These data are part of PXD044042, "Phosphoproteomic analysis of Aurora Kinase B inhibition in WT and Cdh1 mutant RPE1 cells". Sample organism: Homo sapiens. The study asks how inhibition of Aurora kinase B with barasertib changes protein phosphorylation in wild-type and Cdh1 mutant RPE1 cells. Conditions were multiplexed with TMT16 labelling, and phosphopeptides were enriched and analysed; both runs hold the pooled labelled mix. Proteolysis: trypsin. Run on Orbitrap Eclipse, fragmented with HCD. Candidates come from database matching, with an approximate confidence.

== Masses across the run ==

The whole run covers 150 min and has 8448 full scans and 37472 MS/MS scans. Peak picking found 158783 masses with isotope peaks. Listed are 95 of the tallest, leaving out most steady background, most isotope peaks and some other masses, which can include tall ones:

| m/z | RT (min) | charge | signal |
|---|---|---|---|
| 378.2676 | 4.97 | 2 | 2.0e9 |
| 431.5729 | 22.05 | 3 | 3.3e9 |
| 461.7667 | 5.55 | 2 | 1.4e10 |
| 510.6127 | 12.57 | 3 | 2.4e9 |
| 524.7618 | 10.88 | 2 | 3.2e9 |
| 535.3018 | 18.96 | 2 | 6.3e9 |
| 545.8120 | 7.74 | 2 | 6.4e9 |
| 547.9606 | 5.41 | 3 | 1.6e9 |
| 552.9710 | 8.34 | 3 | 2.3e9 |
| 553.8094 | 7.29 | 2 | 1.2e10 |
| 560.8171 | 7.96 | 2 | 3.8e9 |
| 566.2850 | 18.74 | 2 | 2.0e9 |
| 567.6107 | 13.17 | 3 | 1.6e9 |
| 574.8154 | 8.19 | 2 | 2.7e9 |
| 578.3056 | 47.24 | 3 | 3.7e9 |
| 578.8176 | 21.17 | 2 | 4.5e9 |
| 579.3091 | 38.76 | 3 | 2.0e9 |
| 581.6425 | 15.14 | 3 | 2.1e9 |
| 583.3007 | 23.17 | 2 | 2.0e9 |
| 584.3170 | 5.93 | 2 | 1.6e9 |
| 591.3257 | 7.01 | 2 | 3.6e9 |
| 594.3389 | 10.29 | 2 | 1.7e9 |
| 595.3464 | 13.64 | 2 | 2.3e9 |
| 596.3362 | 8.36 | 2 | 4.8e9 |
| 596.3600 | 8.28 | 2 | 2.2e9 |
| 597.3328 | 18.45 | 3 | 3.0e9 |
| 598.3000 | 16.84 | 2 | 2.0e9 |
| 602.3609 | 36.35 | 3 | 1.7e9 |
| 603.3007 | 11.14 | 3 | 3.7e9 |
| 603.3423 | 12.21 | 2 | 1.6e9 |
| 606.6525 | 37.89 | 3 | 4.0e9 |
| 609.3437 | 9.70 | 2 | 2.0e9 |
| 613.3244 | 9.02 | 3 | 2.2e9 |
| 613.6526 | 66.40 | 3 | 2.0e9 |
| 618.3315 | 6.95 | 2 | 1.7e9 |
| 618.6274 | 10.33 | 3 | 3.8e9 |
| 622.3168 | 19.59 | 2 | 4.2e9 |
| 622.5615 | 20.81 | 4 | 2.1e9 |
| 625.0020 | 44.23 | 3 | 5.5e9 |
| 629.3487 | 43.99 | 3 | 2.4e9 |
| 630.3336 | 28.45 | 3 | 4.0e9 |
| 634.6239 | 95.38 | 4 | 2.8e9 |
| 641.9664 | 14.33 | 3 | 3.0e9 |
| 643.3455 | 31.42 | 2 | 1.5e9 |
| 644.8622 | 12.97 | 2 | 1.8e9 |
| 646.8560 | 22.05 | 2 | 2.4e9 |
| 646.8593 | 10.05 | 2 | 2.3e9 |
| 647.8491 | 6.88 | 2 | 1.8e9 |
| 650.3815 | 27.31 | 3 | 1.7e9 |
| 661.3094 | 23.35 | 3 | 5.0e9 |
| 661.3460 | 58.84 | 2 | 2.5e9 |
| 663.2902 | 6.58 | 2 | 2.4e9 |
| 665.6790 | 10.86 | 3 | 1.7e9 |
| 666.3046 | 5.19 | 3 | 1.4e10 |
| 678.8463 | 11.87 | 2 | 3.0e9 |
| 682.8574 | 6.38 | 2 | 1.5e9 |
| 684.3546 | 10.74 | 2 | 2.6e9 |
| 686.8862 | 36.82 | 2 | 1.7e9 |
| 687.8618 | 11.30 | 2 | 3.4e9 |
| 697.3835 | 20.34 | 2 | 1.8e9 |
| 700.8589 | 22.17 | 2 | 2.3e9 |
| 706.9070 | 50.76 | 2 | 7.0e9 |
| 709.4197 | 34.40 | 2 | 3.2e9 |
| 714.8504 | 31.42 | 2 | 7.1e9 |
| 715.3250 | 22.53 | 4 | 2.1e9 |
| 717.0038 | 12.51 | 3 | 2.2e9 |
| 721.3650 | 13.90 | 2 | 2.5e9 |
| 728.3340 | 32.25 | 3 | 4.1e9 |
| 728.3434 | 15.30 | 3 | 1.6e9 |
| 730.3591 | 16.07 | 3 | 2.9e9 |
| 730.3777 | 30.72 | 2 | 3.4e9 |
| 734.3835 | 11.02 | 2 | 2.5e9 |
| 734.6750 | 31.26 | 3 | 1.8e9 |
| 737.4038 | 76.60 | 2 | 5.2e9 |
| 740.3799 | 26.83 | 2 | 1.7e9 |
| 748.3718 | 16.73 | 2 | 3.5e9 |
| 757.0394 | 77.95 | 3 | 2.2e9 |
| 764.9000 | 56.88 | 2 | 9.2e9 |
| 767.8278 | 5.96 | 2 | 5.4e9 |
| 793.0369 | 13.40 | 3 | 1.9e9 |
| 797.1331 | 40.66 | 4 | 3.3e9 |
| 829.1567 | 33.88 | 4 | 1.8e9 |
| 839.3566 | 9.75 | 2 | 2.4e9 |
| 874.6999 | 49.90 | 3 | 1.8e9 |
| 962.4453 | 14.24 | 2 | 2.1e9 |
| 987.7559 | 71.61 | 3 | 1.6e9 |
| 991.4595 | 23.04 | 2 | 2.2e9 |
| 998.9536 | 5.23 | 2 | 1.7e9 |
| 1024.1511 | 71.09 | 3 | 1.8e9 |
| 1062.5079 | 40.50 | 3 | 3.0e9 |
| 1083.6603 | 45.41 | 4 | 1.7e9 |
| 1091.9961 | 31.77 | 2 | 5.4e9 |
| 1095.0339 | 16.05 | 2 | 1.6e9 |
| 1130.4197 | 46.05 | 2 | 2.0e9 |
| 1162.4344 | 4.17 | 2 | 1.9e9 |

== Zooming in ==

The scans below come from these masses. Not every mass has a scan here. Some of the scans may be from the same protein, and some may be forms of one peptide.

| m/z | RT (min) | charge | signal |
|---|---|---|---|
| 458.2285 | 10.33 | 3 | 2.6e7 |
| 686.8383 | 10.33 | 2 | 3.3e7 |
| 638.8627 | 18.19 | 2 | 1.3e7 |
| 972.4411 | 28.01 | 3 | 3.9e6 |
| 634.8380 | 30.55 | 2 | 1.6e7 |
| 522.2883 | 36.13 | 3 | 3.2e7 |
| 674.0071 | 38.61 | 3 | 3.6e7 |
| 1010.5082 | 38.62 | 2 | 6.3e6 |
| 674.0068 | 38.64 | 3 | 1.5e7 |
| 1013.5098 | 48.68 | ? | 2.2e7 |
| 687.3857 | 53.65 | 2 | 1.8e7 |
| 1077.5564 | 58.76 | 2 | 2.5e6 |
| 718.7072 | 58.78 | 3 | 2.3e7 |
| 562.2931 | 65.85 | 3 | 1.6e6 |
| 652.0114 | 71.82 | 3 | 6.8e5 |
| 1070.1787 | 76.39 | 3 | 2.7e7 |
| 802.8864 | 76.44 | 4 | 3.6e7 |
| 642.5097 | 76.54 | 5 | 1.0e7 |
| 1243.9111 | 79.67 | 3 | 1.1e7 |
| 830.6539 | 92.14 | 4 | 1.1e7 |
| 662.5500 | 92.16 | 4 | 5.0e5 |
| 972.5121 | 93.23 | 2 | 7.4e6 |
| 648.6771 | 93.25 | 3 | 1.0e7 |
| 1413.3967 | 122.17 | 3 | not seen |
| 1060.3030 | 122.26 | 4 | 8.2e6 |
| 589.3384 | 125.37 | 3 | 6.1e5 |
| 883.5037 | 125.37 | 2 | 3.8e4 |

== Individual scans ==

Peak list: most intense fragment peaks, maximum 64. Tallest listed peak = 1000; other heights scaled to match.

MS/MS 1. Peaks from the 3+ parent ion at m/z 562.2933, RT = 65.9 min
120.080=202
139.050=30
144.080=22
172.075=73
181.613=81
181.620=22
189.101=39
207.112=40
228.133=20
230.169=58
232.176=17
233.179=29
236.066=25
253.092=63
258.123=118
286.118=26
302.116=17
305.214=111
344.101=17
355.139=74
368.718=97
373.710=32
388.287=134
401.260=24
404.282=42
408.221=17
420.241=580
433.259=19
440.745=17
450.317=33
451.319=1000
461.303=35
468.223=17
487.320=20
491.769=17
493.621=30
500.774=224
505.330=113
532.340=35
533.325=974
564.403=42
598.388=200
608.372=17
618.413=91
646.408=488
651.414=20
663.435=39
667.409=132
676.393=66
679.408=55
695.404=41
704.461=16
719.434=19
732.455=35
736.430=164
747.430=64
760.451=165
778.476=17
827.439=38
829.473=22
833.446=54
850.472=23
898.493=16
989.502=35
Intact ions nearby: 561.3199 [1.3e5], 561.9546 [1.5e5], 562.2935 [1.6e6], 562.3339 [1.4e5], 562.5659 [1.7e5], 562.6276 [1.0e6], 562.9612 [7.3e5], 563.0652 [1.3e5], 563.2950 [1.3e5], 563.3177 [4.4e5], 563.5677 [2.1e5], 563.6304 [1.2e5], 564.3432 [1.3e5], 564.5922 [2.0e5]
Fragment assignments: 120.080 [imm. F]; 228.133 [LN internal]; 305.214 [intact tag]; 420.241 [b1]; 451.319 [y1]; 505.330 [a2]; 533.325 [b2]; 598.388 [y2]; 618.413 [a3]; 646.408 [b3]; 667.409 [y3-H3PO4]; 732.455 [a4]; 760.451 [b4]; 827.439 [y4-H3PO4]; 989.502 [b6-H3PO4]
Candidate peptides:
1) (tmtpro)-DLLNC(cam)S(ph)FK(tmtpro) [99%]

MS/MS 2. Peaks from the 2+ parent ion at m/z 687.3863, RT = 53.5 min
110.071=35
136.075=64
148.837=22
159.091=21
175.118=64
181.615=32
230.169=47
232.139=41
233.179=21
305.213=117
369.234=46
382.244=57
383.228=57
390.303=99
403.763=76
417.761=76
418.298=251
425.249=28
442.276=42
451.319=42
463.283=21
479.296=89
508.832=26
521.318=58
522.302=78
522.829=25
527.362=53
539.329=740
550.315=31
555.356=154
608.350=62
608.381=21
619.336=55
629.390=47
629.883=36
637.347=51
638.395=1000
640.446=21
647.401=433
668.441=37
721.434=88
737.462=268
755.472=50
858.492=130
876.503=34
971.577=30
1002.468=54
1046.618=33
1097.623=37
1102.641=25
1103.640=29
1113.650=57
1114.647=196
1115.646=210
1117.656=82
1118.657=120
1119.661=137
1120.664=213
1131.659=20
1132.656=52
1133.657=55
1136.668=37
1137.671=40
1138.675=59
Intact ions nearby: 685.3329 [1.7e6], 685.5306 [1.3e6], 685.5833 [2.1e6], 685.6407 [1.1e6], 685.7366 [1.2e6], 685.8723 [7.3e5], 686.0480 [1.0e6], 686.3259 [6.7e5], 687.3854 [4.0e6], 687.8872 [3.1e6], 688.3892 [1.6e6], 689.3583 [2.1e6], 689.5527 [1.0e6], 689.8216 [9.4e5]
Fragment assignments: 110.071 [imm. H]; 175.118 [y1]; 232.139 [y2]; 305.213 [intact tag]; 369.234 [b4-H3PO4^2]; 390.303 [a1]; 417.761 [b5-H3PO4^2]; 418.298 [b1]; 425.249 [y4-NH3]; 442.276 [y4]; 522.302 [y5-NH3]; 522.829 [b7-H3PO4^2]; 527.362 [a2]; 539.329 [y5]; 555.356 [b2]; 608.350 [y6-H3PO4]; 638.395 [p-H3PO4^2]; 640.446 [a3]; 668.441 [b3]; 721.434 [y7-H3PO4]; 737.462 [b4-H3PO4]; 858.492 [y8-H3PO4]
Candidate peptides:
1) (tmtpro)-LHLS(ph)PPLGR [99%]

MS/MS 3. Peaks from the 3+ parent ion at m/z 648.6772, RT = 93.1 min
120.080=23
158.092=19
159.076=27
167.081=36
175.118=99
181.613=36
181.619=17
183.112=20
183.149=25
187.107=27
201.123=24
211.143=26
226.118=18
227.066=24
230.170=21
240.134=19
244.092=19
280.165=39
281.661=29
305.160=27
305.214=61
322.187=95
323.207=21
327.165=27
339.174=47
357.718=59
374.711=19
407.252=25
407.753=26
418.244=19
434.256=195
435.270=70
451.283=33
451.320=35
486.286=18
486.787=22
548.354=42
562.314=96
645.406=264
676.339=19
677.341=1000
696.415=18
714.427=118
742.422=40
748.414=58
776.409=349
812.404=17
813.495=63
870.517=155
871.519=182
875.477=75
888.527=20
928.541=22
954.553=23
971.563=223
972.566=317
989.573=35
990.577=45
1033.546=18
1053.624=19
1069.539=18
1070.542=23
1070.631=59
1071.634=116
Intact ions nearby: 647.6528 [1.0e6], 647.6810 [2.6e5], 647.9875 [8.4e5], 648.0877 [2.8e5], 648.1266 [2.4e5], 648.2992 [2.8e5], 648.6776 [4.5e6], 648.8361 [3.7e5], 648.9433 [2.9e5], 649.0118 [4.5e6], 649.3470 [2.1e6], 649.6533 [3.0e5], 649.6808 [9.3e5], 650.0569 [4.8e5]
Fragment assignments: 120.080 [imm. F]; 158.092 [y1-NH3]; 159.076 [TG internal]; 175.118 [y1]; 183.112 [VT-H2O internal]; 183.149 [PL-CO internal]; 201.123 [VT internal]; 211.143 [PL internal]; 244.092 [QD internal]; 305.160 [y2-NH3]; 305.214 [intact tag]; 322.187 [y2]; 323.207 [y5^2]; 357.718 [y6-H3PO4^2]; 407.252 [y7-H3PO4^2]; 418.244 [y3-NH3]; 434.256 [b1]; 435.270 [y3]; 486.286 [y9-H3PO4^2]; 548.354 [y4]; 562.314 [b2]; 645.406 [y5]; 677.341 [b3]; 714.427 [y6-H3PO4]; 748.414 [a4]; 776.409 [b4]; 812.404 [y6]; 813.495 [y7-H3PO4]; 870.517 [y8-H3PO4]; 875.477 [b5]; 971.563 [y9-H3PO4]; 1033.546 [b7]; 1069.539 [y9]; 1070.542 [y9 13C]; 1070.631 [y10-H3PO4]
Candidate peptides:
1) (tmtpro)-EQDVVTGVS(ph)PLLFR [99%]

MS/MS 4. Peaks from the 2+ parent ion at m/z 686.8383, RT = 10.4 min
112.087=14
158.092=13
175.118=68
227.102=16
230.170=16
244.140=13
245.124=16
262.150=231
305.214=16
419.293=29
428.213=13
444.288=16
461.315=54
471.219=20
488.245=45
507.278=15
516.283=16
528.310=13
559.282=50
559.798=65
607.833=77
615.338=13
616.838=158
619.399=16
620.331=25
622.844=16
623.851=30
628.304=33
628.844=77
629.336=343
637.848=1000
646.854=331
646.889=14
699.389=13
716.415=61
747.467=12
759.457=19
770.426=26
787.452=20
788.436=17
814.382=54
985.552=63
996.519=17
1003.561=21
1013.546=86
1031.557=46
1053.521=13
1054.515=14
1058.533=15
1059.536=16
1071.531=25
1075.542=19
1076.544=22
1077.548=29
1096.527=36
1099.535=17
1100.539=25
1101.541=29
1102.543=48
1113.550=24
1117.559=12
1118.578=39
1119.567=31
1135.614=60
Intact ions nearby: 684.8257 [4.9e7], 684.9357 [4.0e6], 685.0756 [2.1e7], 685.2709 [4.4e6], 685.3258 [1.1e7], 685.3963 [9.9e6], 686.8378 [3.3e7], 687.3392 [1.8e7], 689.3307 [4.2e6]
Fragment assignments: 112.087 [imm. R-NH3]; 158.092 [y1-NH3]; 175.118 [y1]; 227.102 [PE internal]; 244.140 [y2-H2O]; 245.124 [y2-NH3]; 262.150 [y2]; 305.214 [intact tag]; 461.315 [b1]; 471.219 [y4-NH3]; 488.245 [y4]; 507.278 [b6-H3PO4^2]; 559.282 [y5]; 619.399 [a2]; 628.304 [y6-H3PO4]; 637.848 [p-H3PO4^2]; 716.415 [b3-H3PO4]; 787.452 [b4-H3PO4]; 1013.546 [b6-H3PO4]
Candidate peptides:
1) (tmtpro)-RWS(ph)APESR [99%]

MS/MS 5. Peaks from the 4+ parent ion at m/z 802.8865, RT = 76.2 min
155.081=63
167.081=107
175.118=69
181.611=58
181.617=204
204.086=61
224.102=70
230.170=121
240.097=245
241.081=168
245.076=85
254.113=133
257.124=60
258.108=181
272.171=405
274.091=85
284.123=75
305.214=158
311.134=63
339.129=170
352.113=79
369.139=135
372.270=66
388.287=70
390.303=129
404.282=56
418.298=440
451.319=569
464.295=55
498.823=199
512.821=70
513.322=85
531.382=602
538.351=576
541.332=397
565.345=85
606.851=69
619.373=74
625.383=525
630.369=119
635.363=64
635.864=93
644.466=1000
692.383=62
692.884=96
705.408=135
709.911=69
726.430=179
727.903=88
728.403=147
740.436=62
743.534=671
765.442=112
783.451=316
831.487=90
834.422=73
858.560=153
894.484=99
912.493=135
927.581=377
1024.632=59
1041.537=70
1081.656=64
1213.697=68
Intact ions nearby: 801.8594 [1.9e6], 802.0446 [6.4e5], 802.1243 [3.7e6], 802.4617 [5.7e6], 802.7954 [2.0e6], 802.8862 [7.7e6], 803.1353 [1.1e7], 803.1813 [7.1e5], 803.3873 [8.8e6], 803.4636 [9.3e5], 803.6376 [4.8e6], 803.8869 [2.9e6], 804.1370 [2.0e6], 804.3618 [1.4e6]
Fragment assignments: 155.081 [PG internal]; 240.097 [EQ-H2O internal]; 245.076 [DE internal]; 257.124 [QQ internal]; 258.108 [EQ internal]; 305.214 [intact tag]; 390.303 [a1]; 418.298 [b1]; 451.319 [y1]; 531.382 [b2]; 538.351 [y2]; 625.383 [y3]; 644.466 [b3]; 726.430 [y4]; 743.534 [b4]; 765.442 [y5-H2O]; 783.451 [y5]; 858.560 [b5]; 894.484 [y6-H2O]; 912.493 [y6]; 927.581 [b6-H3PO4]; 1024.632 [b7-H3PO4]; 1041.537 [y7]; 1081.656 [b8-H3PO4]
Candidate peptides:
1) (tmtpro)-ILLVDS(ph)PGMGNADDEQQEEGTSSK(tmtpro) [99%]

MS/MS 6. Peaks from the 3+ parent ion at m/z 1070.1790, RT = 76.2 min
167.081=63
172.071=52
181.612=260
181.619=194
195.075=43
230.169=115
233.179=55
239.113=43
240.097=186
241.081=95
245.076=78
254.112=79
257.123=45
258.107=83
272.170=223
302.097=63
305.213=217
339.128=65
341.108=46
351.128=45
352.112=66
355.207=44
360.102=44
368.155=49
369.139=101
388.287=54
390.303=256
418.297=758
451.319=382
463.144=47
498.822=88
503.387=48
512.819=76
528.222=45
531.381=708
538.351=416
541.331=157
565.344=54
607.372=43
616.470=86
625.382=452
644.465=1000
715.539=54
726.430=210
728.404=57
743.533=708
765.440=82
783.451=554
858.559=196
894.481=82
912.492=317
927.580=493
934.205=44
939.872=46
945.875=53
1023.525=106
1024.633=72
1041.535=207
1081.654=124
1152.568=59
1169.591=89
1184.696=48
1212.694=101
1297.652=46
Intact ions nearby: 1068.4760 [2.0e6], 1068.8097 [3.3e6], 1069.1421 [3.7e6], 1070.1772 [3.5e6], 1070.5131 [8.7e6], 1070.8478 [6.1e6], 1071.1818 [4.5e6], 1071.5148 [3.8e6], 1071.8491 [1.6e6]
The same neutral mass as scan 5, in a different charge state and at about the same time. Recurring here: scan 5's b5, y1, y2, y3, y4, y5, y6 and y7.
Fragment assignments: 172.071 [GN internal]; 240.097 [EQ-H2O internal]; 245.076 [DE internal]; 257.123 [QQ internal]; 258.107 [EQ internal]; 302.097 [ADD internal]; 305.213 [intact tag]; 355.207 [y4-NH3^2]; 360.102 [DDE internal]; 390.303 [a1]; 418.297 [b1]; 451.319 [y1]; 503.387 [a2]; 528.222 [PGMGNA internal]; 531.381 [b2]; 538.351 [y2]; 607.372 [y3-H2O]; 616.470 [a3]; 625.382 [y3]; 644.465 [b3]; 715.539 [a4]; 726.430 [y4]; 743.533 [b4]; 765.440 [y5-H2O]; 783.451 [y5]; 858.559 [b5]; 894.481 [y6-H2O]; 912.492 [y6]; 927.580 [b6-H3PO4]; 1023.525 [y7-H2O]; 1024.633 [b7-H3PO4]; 1041.535 [y7]; 1081.654 [b8-H3PO4]; 1152.568 [y8-NH3]; 1169.591 [y8]; 1212.694 [b9-H3PO4]; 1297.652 [y9]
Candidate peptides:
1) (tmtpro)-ILLVDS(ph)PGMGNADDEQQEEGTSSK(tmtpro) [99%]

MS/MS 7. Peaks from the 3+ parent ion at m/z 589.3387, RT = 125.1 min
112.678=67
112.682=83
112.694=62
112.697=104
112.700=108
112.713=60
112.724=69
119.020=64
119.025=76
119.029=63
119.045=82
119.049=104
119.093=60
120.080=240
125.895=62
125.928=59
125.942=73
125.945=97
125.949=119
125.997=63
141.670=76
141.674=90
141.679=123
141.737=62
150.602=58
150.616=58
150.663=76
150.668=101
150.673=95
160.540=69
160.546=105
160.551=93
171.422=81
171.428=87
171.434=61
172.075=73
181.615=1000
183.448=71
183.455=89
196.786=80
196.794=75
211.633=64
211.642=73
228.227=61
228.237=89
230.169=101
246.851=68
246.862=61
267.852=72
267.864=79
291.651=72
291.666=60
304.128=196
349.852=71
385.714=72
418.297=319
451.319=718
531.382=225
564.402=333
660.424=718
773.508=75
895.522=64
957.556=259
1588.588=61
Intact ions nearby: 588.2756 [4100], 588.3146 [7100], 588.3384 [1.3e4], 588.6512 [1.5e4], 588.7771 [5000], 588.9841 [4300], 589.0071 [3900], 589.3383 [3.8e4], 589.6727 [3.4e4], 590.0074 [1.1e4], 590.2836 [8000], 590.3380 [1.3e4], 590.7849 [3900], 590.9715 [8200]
Fragment assignments: 120.080 [imm. F]; 418.297 [b1]; 451.319 [y1]; 531.382 [b2]; 564.402 [y2]; 660.424 [b3]; 773.508 [b4]; 895.522 [y5-H3PO4]; 957.556 [b6-H3PO4]
Candidate peptides:
1) (tmtpro)-LLELDS(ph)FLK(tmtpro) [99%]

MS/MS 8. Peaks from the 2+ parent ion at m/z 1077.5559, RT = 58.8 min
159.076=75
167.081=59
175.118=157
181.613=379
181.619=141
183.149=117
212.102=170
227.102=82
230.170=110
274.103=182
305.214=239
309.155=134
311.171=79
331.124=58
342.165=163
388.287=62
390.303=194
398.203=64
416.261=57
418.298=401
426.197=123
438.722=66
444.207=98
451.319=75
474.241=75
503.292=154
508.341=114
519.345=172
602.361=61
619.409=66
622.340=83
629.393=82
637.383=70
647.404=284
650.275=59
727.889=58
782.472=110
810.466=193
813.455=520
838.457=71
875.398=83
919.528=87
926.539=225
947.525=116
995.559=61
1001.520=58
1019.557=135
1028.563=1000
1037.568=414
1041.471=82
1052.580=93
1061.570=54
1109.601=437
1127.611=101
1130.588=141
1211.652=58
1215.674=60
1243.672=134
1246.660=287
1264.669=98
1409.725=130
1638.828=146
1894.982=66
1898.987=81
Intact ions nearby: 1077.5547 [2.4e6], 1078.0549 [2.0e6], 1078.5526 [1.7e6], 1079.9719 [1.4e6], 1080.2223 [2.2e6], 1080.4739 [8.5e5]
Fragment assignments: 175.118 [y1]; 212.102 [PN internal]; 305.214 [intact tag]; 311.171 [PNV internal]; 390.303 [a1]; 398.203 [PNVS internal]; 416.261 [y3]; 418.298 [b1]; 503.292 [y4]; 519.345 [b2]; 602.361 [y5]; 619.409 [a3]; 622.340 [b9-H3PO4^2]; 629.393 [b3-H2O]; 647.404 [b3]; 727.889 [b11-H3PO4^2]; 782.472 [a4]; 810.466 [b4]; 813.455 [y7]; 919.528 [a5]; 926.539 [y8]; 947.525 [b5]; 995.559 [y9-H3PO4]; 1028.563 [p-H3PO4^2]; 1052.580 [y10-H3PO4]; 1061.570 [b7]; 1109.601 [y11-H3PO4]; 1130.588 [b8-H3PO4]; 1243.672 [b9-H3PO4]; 1246.660 [y12-H3PO4]; 1409.725 [y13-H3PO4]; 1638.828 [y15-H3PO4]
Candidate peptides:
1) (tmtpro)-LTQYHGGS(ph)LPNVSQLR [99%]

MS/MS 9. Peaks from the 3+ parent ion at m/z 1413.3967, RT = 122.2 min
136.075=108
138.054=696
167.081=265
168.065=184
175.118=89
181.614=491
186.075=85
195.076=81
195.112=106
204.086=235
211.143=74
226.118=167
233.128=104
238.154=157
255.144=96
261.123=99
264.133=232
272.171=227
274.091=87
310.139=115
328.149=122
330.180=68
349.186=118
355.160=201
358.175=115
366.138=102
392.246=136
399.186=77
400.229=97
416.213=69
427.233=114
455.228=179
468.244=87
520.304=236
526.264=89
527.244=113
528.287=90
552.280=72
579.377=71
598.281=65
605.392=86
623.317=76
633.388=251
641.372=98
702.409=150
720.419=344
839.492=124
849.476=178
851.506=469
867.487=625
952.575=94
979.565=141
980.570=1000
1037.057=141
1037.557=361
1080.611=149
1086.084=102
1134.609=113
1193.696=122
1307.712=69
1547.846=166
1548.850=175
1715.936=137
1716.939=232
Fragment assignments: 136.075 [imm. Y]; 175.118 [y1]; 195.112 [PP internal]; 211.143 [LP internal]; 226.118 [PQ internal]; 233.128 [PY-CO internal]; 255.144 [y2-NH3]; 261.123 [PY internal]; 272.171 [y2]; 310.139 [PTE-H2O internal]; 328.149 [PTE internal]; 355.160 [PQE internal]; 358.175 [PPY internal]; 392.246 [b1]; 399.186 [PTEA internal]; 400.229 [y3]; 455.228 [PPPY internal]; 468.244 [PQEL internal]; 520.304 [b2]; 526.264 [PPYPA internal]; 527.244 [PTEAQ internal]; 528.287 [y4]; 552.280 [PPPPY internal]; 598.281 [PTEAQA internal]; 605.392 [a3]; 623.317 [PPPYPA internal]; 633.388 [b3]; 641.372 [y5]; 702.409 [b4-H2O]; 720.419 [b4]; 839.492 [a5]; 849.476 [b5-H2O]; 851.506 [y7]; 867.487 [b5]; 952.575 [a6]; 979.565 [y8]; 980.570 [b6]; 1037.057 [y18^2]; 1080.611 [y9]; 1193.696 [y10]; 1307.712 [b9]; 1547.846 [y13]; 1548.850 [y13 13C]; 1715.936 [y15]; 1716.939 [y15 13C]
Candidate peptides:
1) (tmtpro)-SQLSFLPTEAQAQVS(ph)PPPPYPAPQELTQPLLQQPR [95%]

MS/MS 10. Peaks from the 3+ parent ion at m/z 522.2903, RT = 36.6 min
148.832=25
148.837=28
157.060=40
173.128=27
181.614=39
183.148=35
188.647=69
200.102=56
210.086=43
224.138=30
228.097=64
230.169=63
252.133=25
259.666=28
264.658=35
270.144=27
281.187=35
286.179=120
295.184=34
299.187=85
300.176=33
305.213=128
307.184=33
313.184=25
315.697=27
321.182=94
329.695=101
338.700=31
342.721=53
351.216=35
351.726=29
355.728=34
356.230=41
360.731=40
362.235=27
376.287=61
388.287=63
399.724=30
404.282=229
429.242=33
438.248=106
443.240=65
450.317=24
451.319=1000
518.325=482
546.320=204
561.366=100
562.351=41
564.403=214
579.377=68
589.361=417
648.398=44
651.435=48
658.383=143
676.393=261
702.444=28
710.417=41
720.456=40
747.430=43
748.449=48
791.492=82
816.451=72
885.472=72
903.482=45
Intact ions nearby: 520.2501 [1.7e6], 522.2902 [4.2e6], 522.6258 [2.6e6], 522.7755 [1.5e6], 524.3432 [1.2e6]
Fragment assignments: 305.213 [intact tag]; 360.731 [y4-H3PO4^2]; 376.287 [a1]; 404.282 [b1]; 451.319 [y1]; 518.325 [b2]; 561.366 [a3]; 564.403 [y2]; 589.361 [b3]; 648.398 [a4]; 651.435 [y3]; 658.383 [b4-H2O]; 676.393 [b4]; 720.456 [y4-H3PO4]; 747.430 [b5]; 791.492 [y5-H3PO4]; 816.451 [b6-H3PO4]; 903.482 [b7-H3PO4]
Candidate peptides:
1) (tmtpro)-VNASAS(ph)SLK(tmtpro) [95%]

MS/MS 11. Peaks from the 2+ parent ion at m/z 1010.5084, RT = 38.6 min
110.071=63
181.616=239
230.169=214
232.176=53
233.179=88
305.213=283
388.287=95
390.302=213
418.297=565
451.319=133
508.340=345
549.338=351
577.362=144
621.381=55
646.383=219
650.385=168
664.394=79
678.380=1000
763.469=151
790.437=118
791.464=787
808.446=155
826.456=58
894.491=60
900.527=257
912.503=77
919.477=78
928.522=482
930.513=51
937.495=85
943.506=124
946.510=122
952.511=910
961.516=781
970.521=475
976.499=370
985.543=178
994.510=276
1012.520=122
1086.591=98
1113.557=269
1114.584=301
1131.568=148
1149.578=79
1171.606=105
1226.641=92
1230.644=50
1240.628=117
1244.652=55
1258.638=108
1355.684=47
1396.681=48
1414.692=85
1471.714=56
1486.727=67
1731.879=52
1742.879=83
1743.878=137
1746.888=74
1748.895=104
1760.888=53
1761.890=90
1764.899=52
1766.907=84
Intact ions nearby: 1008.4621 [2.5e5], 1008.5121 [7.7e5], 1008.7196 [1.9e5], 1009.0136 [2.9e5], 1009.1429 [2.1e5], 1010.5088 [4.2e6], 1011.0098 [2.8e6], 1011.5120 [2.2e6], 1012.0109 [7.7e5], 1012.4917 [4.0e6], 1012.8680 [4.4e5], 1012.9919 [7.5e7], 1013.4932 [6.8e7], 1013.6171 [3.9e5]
Fragment assignments: 110.071 [imm. H]; 305.213 [intact tag]; 390.302 [a1]; 418.297 [b1]; 451.319 [y1]; 508.340 [y2]; 549.338 [b2]; 577.362 [y3-H3PO4]; 650.385 [a3]; 664.394 [y4-H3PO4]; 678.380 [b3]; 763.469 [a4]; 791.464 [b4]; 808.446 [y6-H3PO4]; 900.527 [a5]; 928.522 [b5]; 937.495 [y7-H3PO4]; 961.516 [p-H3PO4^2]; 985.543 [b6]; 994.510 [y8-H3PO4]; 1086.591 [a7]; 1114.584 [b7]; 1131.568 [y9-H3PO4]; 1171.606 [b8]; 1230.644 [a9]; 1240.628 [b9-H2O]; 1244.652 [y10-H3PO4]; 1258.638 [b9]; 1414.692 [b11-H3PO4]; 1471.714 [b12-H3PO4]
Candidate peptides:
1) (tmtpro)-LMELHGEGSSS(ph)GK(tmtpro) [90%]
2) (tmtpro)-LMELHGEGSS(ph)SGK(tmtpro) [5%]
The peaks do not settle the modification site.

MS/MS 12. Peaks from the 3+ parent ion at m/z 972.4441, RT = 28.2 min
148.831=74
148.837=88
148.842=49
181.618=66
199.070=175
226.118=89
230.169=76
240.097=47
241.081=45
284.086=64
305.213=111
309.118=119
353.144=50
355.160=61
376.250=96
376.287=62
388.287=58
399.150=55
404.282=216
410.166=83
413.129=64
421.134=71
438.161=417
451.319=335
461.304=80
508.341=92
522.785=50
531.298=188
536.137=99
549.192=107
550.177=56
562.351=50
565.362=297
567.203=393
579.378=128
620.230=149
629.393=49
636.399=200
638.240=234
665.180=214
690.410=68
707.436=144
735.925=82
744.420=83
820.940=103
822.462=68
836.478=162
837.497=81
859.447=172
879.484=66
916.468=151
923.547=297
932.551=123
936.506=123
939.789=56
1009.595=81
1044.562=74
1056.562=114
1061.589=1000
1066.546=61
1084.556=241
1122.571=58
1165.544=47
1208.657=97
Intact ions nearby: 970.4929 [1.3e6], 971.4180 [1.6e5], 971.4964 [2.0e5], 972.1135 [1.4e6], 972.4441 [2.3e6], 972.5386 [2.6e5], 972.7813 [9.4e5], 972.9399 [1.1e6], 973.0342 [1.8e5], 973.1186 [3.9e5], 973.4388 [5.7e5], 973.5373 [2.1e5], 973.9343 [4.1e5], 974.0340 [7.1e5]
Fragment assignments: 226.118 [GPA internal]; 305.213 [intact tag]; 376.287 [a1]; 399.150 [PADD internal]; 404.282 [b1]; 451.319 [y1]; 461.304 [b2]; 508.341 [y2]; 565.362 [y3]; 629.393 [b4]; 636.399 [y4]; 744.420 [b5]; 822.462 [y6]; 859.447 [b6]; 879.484 [y7]; 916.468 [b7]; 936.506 [y8]; 1056.562 [a9]; 1066.546 [b9-H2O]; 1084.556 [b9]; 1122.571 [y10]
Candidate peptides:
1) (tmtpro)-VGPADDGPAPS(ph)GEEEGEGGGEAGGK(tmtpro) picked at isotope +1 [99%]

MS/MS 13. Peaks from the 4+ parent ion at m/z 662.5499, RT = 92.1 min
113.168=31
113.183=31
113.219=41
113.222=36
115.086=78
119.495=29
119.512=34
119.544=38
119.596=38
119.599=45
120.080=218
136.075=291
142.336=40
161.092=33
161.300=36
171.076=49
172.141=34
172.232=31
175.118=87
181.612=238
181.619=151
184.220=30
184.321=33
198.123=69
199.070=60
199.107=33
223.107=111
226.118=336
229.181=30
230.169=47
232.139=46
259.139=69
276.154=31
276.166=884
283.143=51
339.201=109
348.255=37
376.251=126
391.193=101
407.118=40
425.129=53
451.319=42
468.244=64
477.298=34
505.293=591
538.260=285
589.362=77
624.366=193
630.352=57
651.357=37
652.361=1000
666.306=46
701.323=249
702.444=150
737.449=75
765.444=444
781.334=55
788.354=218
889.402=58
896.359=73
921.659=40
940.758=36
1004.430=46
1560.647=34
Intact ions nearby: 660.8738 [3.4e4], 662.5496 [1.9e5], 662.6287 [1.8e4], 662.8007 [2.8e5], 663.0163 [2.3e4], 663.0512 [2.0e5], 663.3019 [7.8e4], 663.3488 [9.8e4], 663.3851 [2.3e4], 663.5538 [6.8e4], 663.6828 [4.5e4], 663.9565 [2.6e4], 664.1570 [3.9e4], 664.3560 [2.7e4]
Fragment assignments: 120.080 [imm. F]; 136.075 [imm. Y]; 175.118 [y1]; 198.123 [PQ-CO internal]; 226.118 [PQ internal]; 259.139 [y2-NH3]; 276.166 [y2]; 339.201 [IPQ internal]; 348.255 [a1]; 376.251 [b1]; 391.193 [y3]; 468.244 [PQLE internal]; 477.298 [a2]; 505.293 [b2]; 538.260 [y4]; 624.366 [a3]; 652.361 [b3]; 701.323 [y5]; 737.449 [a4]; 765.444 [b4]; 788.354 [y6]; 889.402 [y7]; 1004.430 [y8]
Candidate peptides:
1) (tmtpro)-AEFIPQLES(ph)EDDTSYFDTR [99%]

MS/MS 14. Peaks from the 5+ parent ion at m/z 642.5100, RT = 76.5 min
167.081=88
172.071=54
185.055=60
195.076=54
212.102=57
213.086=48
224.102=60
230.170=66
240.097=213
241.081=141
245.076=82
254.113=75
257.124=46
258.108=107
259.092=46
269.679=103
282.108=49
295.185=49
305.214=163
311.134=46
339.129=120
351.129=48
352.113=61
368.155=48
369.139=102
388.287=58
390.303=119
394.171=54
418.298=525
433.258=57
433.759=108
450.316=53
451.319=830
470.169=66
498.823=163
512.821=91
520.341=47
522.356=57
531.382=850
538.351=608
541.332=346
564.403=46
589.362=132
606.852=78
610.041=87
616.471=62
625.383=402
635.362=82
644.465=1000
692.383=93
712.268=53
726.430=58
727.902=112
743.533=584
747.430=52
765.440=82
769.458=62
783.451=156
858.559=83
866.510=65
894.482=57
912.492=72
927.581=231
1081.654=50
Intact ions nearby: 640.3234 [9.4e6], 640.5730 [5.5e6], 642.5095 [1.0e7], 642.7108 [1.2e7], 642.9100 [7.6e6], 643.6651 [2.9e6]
Same neutral mass as scan 6, at another charge and at about the same time. Shared peaks include that scan's b4, b5, y1, y2, y3, y4, y5 and y6.
Fragment assignments: 172.071 [GN internal]; 240.097 [EQ-H2O internal]; 241.081 [EE-H2O internal]; 245.076 [DE internal]; 257.124 [QQ internal]; 258.108 [EQ internal]; 259.092 [EE internal]; 269.679 [y2^2]; 305.214 [intact tag]; 390.303 [a1]; 418.298 [b1]; 451.319 [y1]; 520.341 [y2-H2O]; 531.382 [b2]; 538.351 [y2]; 616.471 [a3]; 625.383 [y3]; 644.465 [b3]; 726.430 [y4]; 743.533 [b4]; 765.440 [y5-H2O]; 783.451 [y5]; 858.559 [b5]; 894.482 [y6-H2O]; 912.492 [y6]; 927.581 [b6-H3PO4]; 1081.654 [b8-H3PO4]
Candidate peptides:
1) (tmtpro)-ILLVDS(ph)PGMGNADDEQQEEGTSSK(tmtpro) [99%]

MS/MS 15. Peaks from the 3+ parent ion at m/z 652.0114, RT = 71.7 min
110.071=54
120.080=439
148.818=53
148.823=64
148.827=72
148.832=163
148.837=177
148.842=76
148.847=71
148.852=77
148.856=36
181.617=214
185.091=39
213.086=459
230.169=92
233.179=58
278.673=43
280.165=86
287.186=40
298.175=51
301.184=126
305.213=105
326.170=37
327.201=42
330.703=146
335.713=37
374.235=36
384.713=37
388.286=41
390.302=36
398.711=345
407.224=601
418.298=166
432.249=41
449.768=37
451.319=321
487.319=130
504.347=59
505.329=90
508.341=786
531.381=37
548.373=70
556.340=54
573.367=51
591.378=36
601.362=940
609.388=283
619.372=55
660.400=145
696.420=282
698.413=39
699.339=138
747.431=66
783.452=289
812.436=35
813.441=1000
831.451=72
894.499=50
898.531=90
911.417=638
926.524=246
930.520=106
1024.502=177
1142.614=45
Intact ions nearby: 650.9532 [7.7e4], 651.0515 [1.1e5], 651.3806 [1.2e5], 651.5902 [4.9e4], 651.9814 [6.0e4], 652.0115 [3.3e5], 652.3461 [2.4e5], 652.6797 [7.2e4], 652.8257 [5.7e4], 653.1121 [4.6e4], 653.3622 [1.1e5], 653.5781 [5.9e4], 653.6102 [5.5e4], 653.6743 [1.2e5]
Fragment assignments: 120.080 [imm. F]; 185.091 [PD-CO internal]; 213.086 [PD internal]; 305.213 [intact tag]; 326.170 [PDI internal]; 390.302 [a1]; 418.298 [b1]; 451.319 [y1]; 487.319 [b2-H3PO4]; 508.341 [y2]; 591.378 [y3-H2O]; 601.362 [b3-H3PO4]; 609.388 [y3]; 696.420 [y4]; 698.413 [b4-H3PO4]; 699.339 [b3]; 783.452 [y5]; 813.441 [b5-H3PO4]; 911.417 [b5]; 926.524 [b6-H3PO4]; 930.520 [y6]; 1024.502 [b6]
Candidate peptides:
1) (tmtpro)-LS(ph)NPDIFSSTGK(tmtpro) [99%]

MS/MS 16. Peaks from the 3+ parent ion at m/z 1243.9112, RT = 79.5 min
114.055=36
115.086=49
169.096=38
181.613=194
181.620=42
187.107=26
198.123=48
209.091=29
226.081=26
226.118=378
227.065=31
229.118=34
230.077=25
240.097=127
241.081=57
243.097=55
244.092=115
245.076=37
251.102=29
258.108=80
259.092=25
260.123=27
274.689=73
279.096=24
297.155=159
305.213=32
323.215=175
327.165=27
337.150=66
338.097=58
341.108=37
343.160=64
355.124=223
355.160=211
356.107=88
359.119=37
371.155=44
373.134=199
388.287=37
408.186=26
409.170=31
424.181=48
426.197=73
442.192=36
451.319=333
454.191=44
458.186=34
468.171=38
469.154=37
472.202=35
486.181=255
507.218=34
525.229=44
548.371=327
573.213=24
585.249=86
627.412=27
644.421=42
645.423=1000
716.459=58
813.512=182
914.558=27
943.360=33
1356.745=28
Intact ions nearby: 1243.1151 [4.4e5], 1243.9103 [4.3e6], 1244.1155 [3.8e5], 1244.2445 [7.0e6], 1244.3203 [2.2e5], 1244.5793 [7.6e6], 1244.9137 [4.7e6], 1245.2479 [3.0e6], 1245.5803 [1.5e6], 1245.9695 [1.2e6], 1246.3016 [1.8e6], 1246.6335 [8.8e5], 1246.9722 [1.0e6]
Fragment assignments: 114.055 [b1]; 169.096 [AP internal]; 198.123 [PQ-CO internal]; 226.118 [PQ internal]; 227.065 [DE-H2O internal]; 229.118 [VE internal]; 230.077 [ND internal]; 240.097 [EQ-H2O internal]; 241.081 [EE-H2O internal]; 243.097 [b2]; 244.092 [QD internal]; 245.076 [DE internal]; 251.102 [DY-CO internal]; 258.108 [EQ internal]; 259.092 [EE internal]; 274.689 [y2^2]; 279.096 [DY internal]; 297.155 [PQA internal]; 305.213 [intact tag]; 323.215 [y3^2]; 337.150 [EPQ-H2O internal]; 341.108 [END-H2O internal]; 343.160 [a3]; 355.124 [EQD-H2O internal]; 355.160 [EPQ internal]; 359.119 [END internal]; 371.155 [b3]; 373.134 [EQD internal]; 426.197 [EPQA internal]; 442.192 [PQES internal]; 451.319 [y1]; 458.186 [a4]; 468.171 [b4-H2O]; 469.154 [b4-NH3]; 472.202 [EQDV internal]; 486.181 [b4]; 548.371 [y2]; 585.249 [b5]; 627.412 [y3-H2O]; 645.423 [y3]; 716.459 [y4]; 813.512 [y5]; 914.558 [y6]; 943.360 [b8]
Candidate peptides:
1) (ac)-AEQDVENDLLDYDEEEEPQAPQESTPAPPK(tmtpro) [90%]

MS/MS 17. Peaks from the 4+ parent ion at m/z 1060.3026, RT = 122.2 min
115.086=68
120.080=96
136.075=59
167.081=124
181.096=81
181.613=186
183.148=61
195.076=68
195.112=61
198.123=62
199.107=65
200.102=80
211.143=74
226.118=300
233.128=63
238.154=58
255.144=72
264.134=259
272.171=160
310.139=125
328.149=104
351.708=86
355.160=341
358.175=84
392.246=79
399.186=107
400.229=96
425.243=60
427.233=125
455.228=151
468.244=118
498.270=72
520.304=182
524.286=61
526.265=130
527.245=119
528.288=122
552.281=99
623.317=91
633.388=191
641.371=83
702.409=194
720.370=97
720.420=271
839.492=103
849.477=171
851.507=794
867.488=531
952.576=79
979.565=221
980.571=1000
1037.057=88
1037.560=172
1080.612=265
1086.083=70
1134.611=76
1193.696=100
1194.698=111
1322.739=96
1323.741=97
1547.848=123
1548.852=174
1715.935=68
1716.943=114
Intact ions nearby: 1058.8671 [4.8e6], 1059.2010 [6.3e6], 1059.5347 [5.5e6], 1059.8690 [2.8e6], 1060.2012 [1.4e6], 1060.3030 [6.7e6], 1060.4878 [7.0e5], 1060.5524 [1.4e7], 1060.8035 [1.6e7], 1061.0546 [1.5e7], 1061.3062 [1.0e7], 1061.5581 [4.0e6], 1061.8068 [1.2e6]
The same neutral mass as scan 9, in a different charge state and at about the same time. Recurring here: that scan's y5, y7, y8, y9, y10, y13, y15 and y18^2.
Fragment assignments: 120.080 [imm. F]; 136.075 [imm. Y]; 181.096 [PT-H2O internal]; 183.148 [LP-CO internal]; 195.112 [PP internal]; 198.123 [PQ-CO internal]; 199.107 [PT internal]; 200.102 [AQ internal]; 211.143 [LP internal]; 226.118 [PQ internal]; 255.144 [y2-NH3]; 272.171 [y2]; 310.139 [PTE-H2O internal]; 328.149 [PTE internal]; 355.160 [PQE internal]; 358.175 [PPY internal]; 392.246 [b1]; 399.186 [PTEA internal]; 400.229 [y3]; 455.228 [PPPY internal]; 468.244 [PQEL internal]; 520.304 [b2]; 526.265 [PPYPA internal]; 527.245 [PTEAQ internal]; 528.288 [y4]; 552.281 [PPPPY internal]; 623.317 [PPPYPA internal]; 633.388 [b3]; 641.371 [y5]; 702.409 [b4-H2O]; 720.420 [b4]; 839.492 [a5]; 849.477 [b5-H2O]; 851.507 [y7]; 867.488 [b5]; 952.576 [a6]; 979.565 [y8]; 980.571 [b6]; 1037.057 [y18^2]; 1037.560 [y18^2 13C]; 1080.612 [y9]; 1193.696 [y10]; 1194.698 [y10 13C]; 1322.739 [y11]; 1323.741 [y11 13C]; 1547.848 [y13]; 1548.852 [y13 13C]; 1715.935 [y15]; 1716.943 [y15 13C]
Candidate peptides:
1) (tmtpro)-SQLSFLPTEAQAQVS(ph)PPPPYPAPQELTQPLLQQPR [75%]
2) (tmtpro)-SQLSFLPT(ph)EAQAQVSPPPPYPAPQELTQPLLQQPR [20%]
The peaks do not settle the modification site.

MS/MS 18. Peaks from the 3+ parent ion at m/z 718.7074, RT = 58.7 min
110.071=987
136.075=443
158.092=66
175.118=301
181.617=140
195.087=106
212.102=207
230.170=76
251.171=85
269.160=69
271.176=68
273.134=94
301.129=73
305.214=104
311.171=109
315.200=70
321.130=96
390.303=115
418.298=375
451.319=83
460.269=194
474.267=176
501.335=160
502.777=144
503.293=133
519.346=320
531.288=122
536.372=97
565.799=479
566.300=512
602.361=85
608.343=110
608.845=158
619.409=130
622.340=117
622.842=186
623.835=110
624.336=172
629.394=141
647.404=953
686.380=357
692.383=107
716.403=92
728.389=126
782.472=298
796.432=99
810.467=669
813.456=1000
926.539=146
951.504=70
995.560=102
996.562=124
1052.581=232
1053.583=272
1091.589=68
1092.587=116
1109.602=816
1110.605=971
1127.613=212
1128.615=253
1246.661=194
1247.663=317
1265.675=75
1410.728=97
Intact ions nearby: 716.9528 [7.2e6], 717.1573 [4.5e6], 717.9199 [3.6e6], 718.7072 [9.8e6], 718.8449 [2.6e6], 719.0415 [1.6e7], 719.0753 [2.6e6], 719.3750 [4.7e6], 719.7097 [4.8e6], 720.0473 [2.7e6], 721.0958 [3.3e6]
The same neutral mass as scan 8, in a different charge state and at about the same time. The peaks in common include that scan's b2, b3, b4, y1, y4, y5, y7 and y8.
Fragment assignments: 110.071 [imm. H]; 136.075 [imm. Y]; 158.092 [y1-NH3]; 175.118 [y1]; 195.087 [HG internal]; 212.102 [PN internal]; 271.176 [y2-NH3]; 273.134 [YH-CO internal]; 301.129 [YH internal]; 305.214 [intact tag]; 311.171 [PNV internal]; 390.303 [a1]; 418.298 [b1]; 474.267 [b5^2]; 501.335 [b2-H2O]; 502.777 [b6^2]; 503.293 [y4]; 519.346 [b2]; 531.288 [b7^2]; 565.799 [b8-H3PO4^2]; 566.300 [b8-H3PO4^2 13C]; 602.361 [y5]; 619.409 [a3]; 622.340 [b9-H3PO4^2]; 623.835 [y12-H3PO4^2]; 629.394 [b3-H2O]; 647.404 [b3]; 716.403 [y6]; 782.472 [a4]; 796.432 [y7-NH3]; 810.467 [b4]; 813.456 [y7]; 926.539 [y8]; 995.560 [y9-H3PO4]; 996.562 [y9-H3PO4 13C]; 1052.581 [y10-H3PO4]; 1053.583 [y10-H3PO4 13C]; 1109.602 [y11-H3PO4]; 1110.605 [y11-H3PO4 13C]; 1246.661 [y12-H3PO4]
Candidate peptides:
1) (tmtpro)-LTQYHGGS(ph)LPNVSQLR [99%]

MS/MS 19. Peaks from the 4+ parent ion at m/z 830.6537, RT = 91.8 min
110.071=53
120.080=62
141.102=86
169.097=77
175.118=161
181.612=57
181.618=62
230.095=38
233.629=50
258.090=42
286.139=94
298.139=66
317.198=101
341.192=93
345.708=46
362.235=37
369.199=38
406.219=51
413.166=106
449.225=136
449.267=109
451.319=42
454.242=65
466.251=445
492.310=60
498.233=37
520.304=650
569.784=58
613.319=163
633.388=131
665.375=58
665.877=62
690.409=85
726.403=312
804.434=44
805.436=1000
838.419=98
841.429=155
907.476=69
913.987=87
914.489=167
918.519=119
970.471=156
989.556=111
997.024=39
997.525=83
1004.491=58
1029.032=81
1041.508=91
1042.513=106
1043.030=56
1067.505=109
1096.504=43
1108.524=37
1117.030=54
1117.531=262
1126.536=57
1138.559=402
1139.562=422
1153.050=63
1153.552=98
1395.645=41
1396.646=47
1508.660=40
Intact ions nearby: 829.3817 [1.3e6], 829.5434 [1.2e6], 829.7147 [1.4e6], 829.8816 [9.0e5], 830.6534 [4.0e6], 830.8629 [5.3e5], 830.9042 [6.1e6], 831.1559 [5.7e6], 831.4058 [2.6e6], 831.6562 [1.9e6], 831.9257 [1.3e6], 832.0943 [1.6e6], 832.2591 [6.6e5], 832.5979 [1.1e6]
Fragment assignments: 110.071 [imm. H]; 120.080 [imm. F]; 141.102 [AP-CO internal]; 169.097 [AP internal]; 175.118 [y1]; 230.095 [PC(cam)-CO internal]; 233.629 [y4^2]; 258.090 [PC(cam) internal]; 286.139 [LGD internal]; 298.139 [PAE internal]; 341.192 [PSR internal]; 362.235 [b1]; 369.199 [y3]; 413.166 [PAED internal]; 449.225 [y4-NH3]; 449.267 [b2]; 466.251 [y4]; 492.310 [a3]; 520.304 [b3]; 569.784 [y10^2]; 613.319 [y5]; 633.388 [b4]; 665.375 [b11^2]; 665.877 [b11^2 13C]; 690.409 [b5]; 726.403 [y6]; 805.436 [b6]; 841.429 [y7]; 913.987 [b16-H3PO4^2]; 914.489 [b16-H3PO4^2 13C]; 918.519 [b7]; 970.471 [y8]; 989.556 [b8]; 1041.508 [y9]; 1042.513 [y9 13C]; 1117.030 [y20-H3PO4^2]; 1138.559 [y10]; 1139.562 [y10 13C]; 1395.645 [y12]; 1396.646 [y12 13C]
Candidate peptides:
1) (tmtpro)-GSALGDLAPSRPPSFS(ph)PC(cam)PAEDLFPGHR [70%]
2) (tmtpro)-GSALGDLAPSRPPS(ph)FSPC(cam)PAEDLFPGHR [25%]
The peaks do not settle the modification site.

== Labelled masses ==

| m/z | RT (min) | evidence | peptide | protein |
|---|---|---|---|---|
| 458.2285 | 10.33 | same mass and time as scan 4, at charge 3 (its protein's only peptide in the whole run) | (tmtpro)-RWS(ph)APESR | ATXN1 (rests on one peptide) |
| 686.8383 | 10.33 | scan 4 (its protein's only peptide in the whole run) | (tmtpro)-RWS(ph)APESR | ATXN1 (rests on one peptide) |
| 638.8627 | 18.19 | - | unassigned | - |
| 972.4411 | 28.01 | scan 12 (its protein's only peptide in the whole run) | (tmtpro)-VGPADDGPAPS(ph)GEEEGEGGGEAGGK(tmtpro) picked at isotope +1 | GTF3C4 (rests on one peptide) |
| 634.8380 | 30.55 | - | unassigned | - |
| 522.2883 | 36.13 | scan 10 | (tmtpro)-VNASAS(ph)SLK(tmtpro) | FSCN1 |
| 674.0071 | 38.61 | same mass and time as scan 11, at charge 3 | (tmtpro)-LMELHGEGSSS(ph)GK(tmtpro) (site uncertain) | RPS3A |
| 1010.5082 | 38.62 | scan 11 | (tmtpro)-LMELHGEGSSS(ph)GK(tmtpro) (site uncertain) | RPS3A |
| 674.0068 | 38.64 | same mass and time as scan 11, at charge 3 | (tmtpro)-LMELHGEGSSS(ph)GK(tmtpro) (site uncertain) | RPS3A |
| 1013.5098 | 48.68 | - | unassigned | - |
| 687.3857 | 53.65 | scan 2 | (tmtpro)-LHLS(ph)PPLGR | MAST2 |
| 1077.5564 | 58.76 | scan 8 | (tmtpro)-LTQYHGGS(ph)LPNVSQLR | CRTC3 |
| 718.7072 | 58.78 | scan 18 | (tmtpro)-LTQYHGGS(ph)LPNVSQLR | CRTC3 |
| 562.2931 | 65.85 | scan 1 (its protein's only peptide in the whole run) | (tmtpro)-DLLNC(cam)S(ph)FK(tmtpro) | NAMPT (rests on one peptide) |
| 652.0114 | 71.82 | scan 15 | (tmtpro)-LS(ph)NPDIFSSTGK(tmtpro) | MAST2 |
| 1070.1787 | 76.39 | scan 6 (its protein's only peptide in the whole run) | (tmtpro)-ILLVDS(ph)PGMGNADDEQQEEGTSSK(tmtpro) | GTF3C4 (rests on one peptide) |
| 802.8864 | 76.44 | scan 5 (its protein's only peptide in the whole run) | (tmtpro)-ILLVDS(ph)PGMGNADDEQQEEGTSSK(tmtpro) | GTF3C4 (rests on one peptide) |
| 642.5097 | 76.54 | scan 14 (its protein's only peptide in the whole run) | (tmtpro)-ILLVDS(ph)PGMGNADDEQQEEGTSSK(tmtpro) | GTF3C4 (rests on one peptide) |
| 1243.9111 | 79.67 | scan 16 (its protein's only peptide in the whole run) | (ac)-AEQDVENDLLDYDEEEEPQAPQESTPAPPK(tmtpro) | DDX39A (rests on one peptide) |
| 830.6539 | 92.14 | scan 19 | (tmtpro)-GSALGDLAPSRPPSFS(ph)PC(cam)PAEDLFPGHR (site uncertain) | LRCH4 |
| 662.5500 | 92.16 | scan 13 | (tmtpro)-AEFIPQLES(ph)EDDTSYFDTR | MAST2 (or a close relative) |
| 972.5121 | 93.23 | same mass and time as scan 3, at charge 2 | (tmtpro)-EQDVVTGVS(ph)PLLFR | MAST2 |
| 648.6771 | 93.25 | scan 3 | (tmtpro)-EQDVVTGVS(ph)PLLFR | MAST2 |
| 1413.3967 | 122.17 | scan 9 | (tmtpro)-SQLSFLPTEAQAQVS(ph)PPPPYPAPQELTQPLLQQPR | CRTC3 |
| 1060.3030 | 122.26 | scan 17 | (tmtpro)-SQLSFLPTEAQAQVS(ph)PPPPYPAPQELTQPLLQQPR (site uncertain) | CRTC3 |
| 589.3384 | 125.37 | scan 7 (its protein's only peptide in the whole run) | (tmtpro)-LLELDS(ph)FLK(tmtpro) | PSME3 (rests on one peptide) |
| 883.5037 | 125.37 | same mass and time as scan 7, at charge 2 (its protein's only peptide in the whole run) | (tmtpro)-LLELDS(ph)FLK(tmtpro) | PSME3 (rests on one peptide) |

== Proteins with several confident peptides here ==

- Scans 2, 3, 13 and 15: 4 peptides of Microtubule-associated serine/threonine-protein kinase 2 (MAST2, Q6P0Q8). These scans cover residues 58-71, 73-84, 798-816 and 1378-1386 of its 1798 residues. 1 of the peptides could also come from a close relative.
- Scans 5, 6, 12 and 14: 2 peptides of General transcription factor 3C polypeptide 4 (GTF3C4, Q9UKN8). These scans cover residues 9-33 and 606-629 of its 822 residues.
- Scans 8, 9, 17 and 18: 2 peptides of CREB-regulated transcription coactivator 3 (CRTC3, Q6UUV7). These scans cover residues 55-70 and 429-463 of its 619 residues.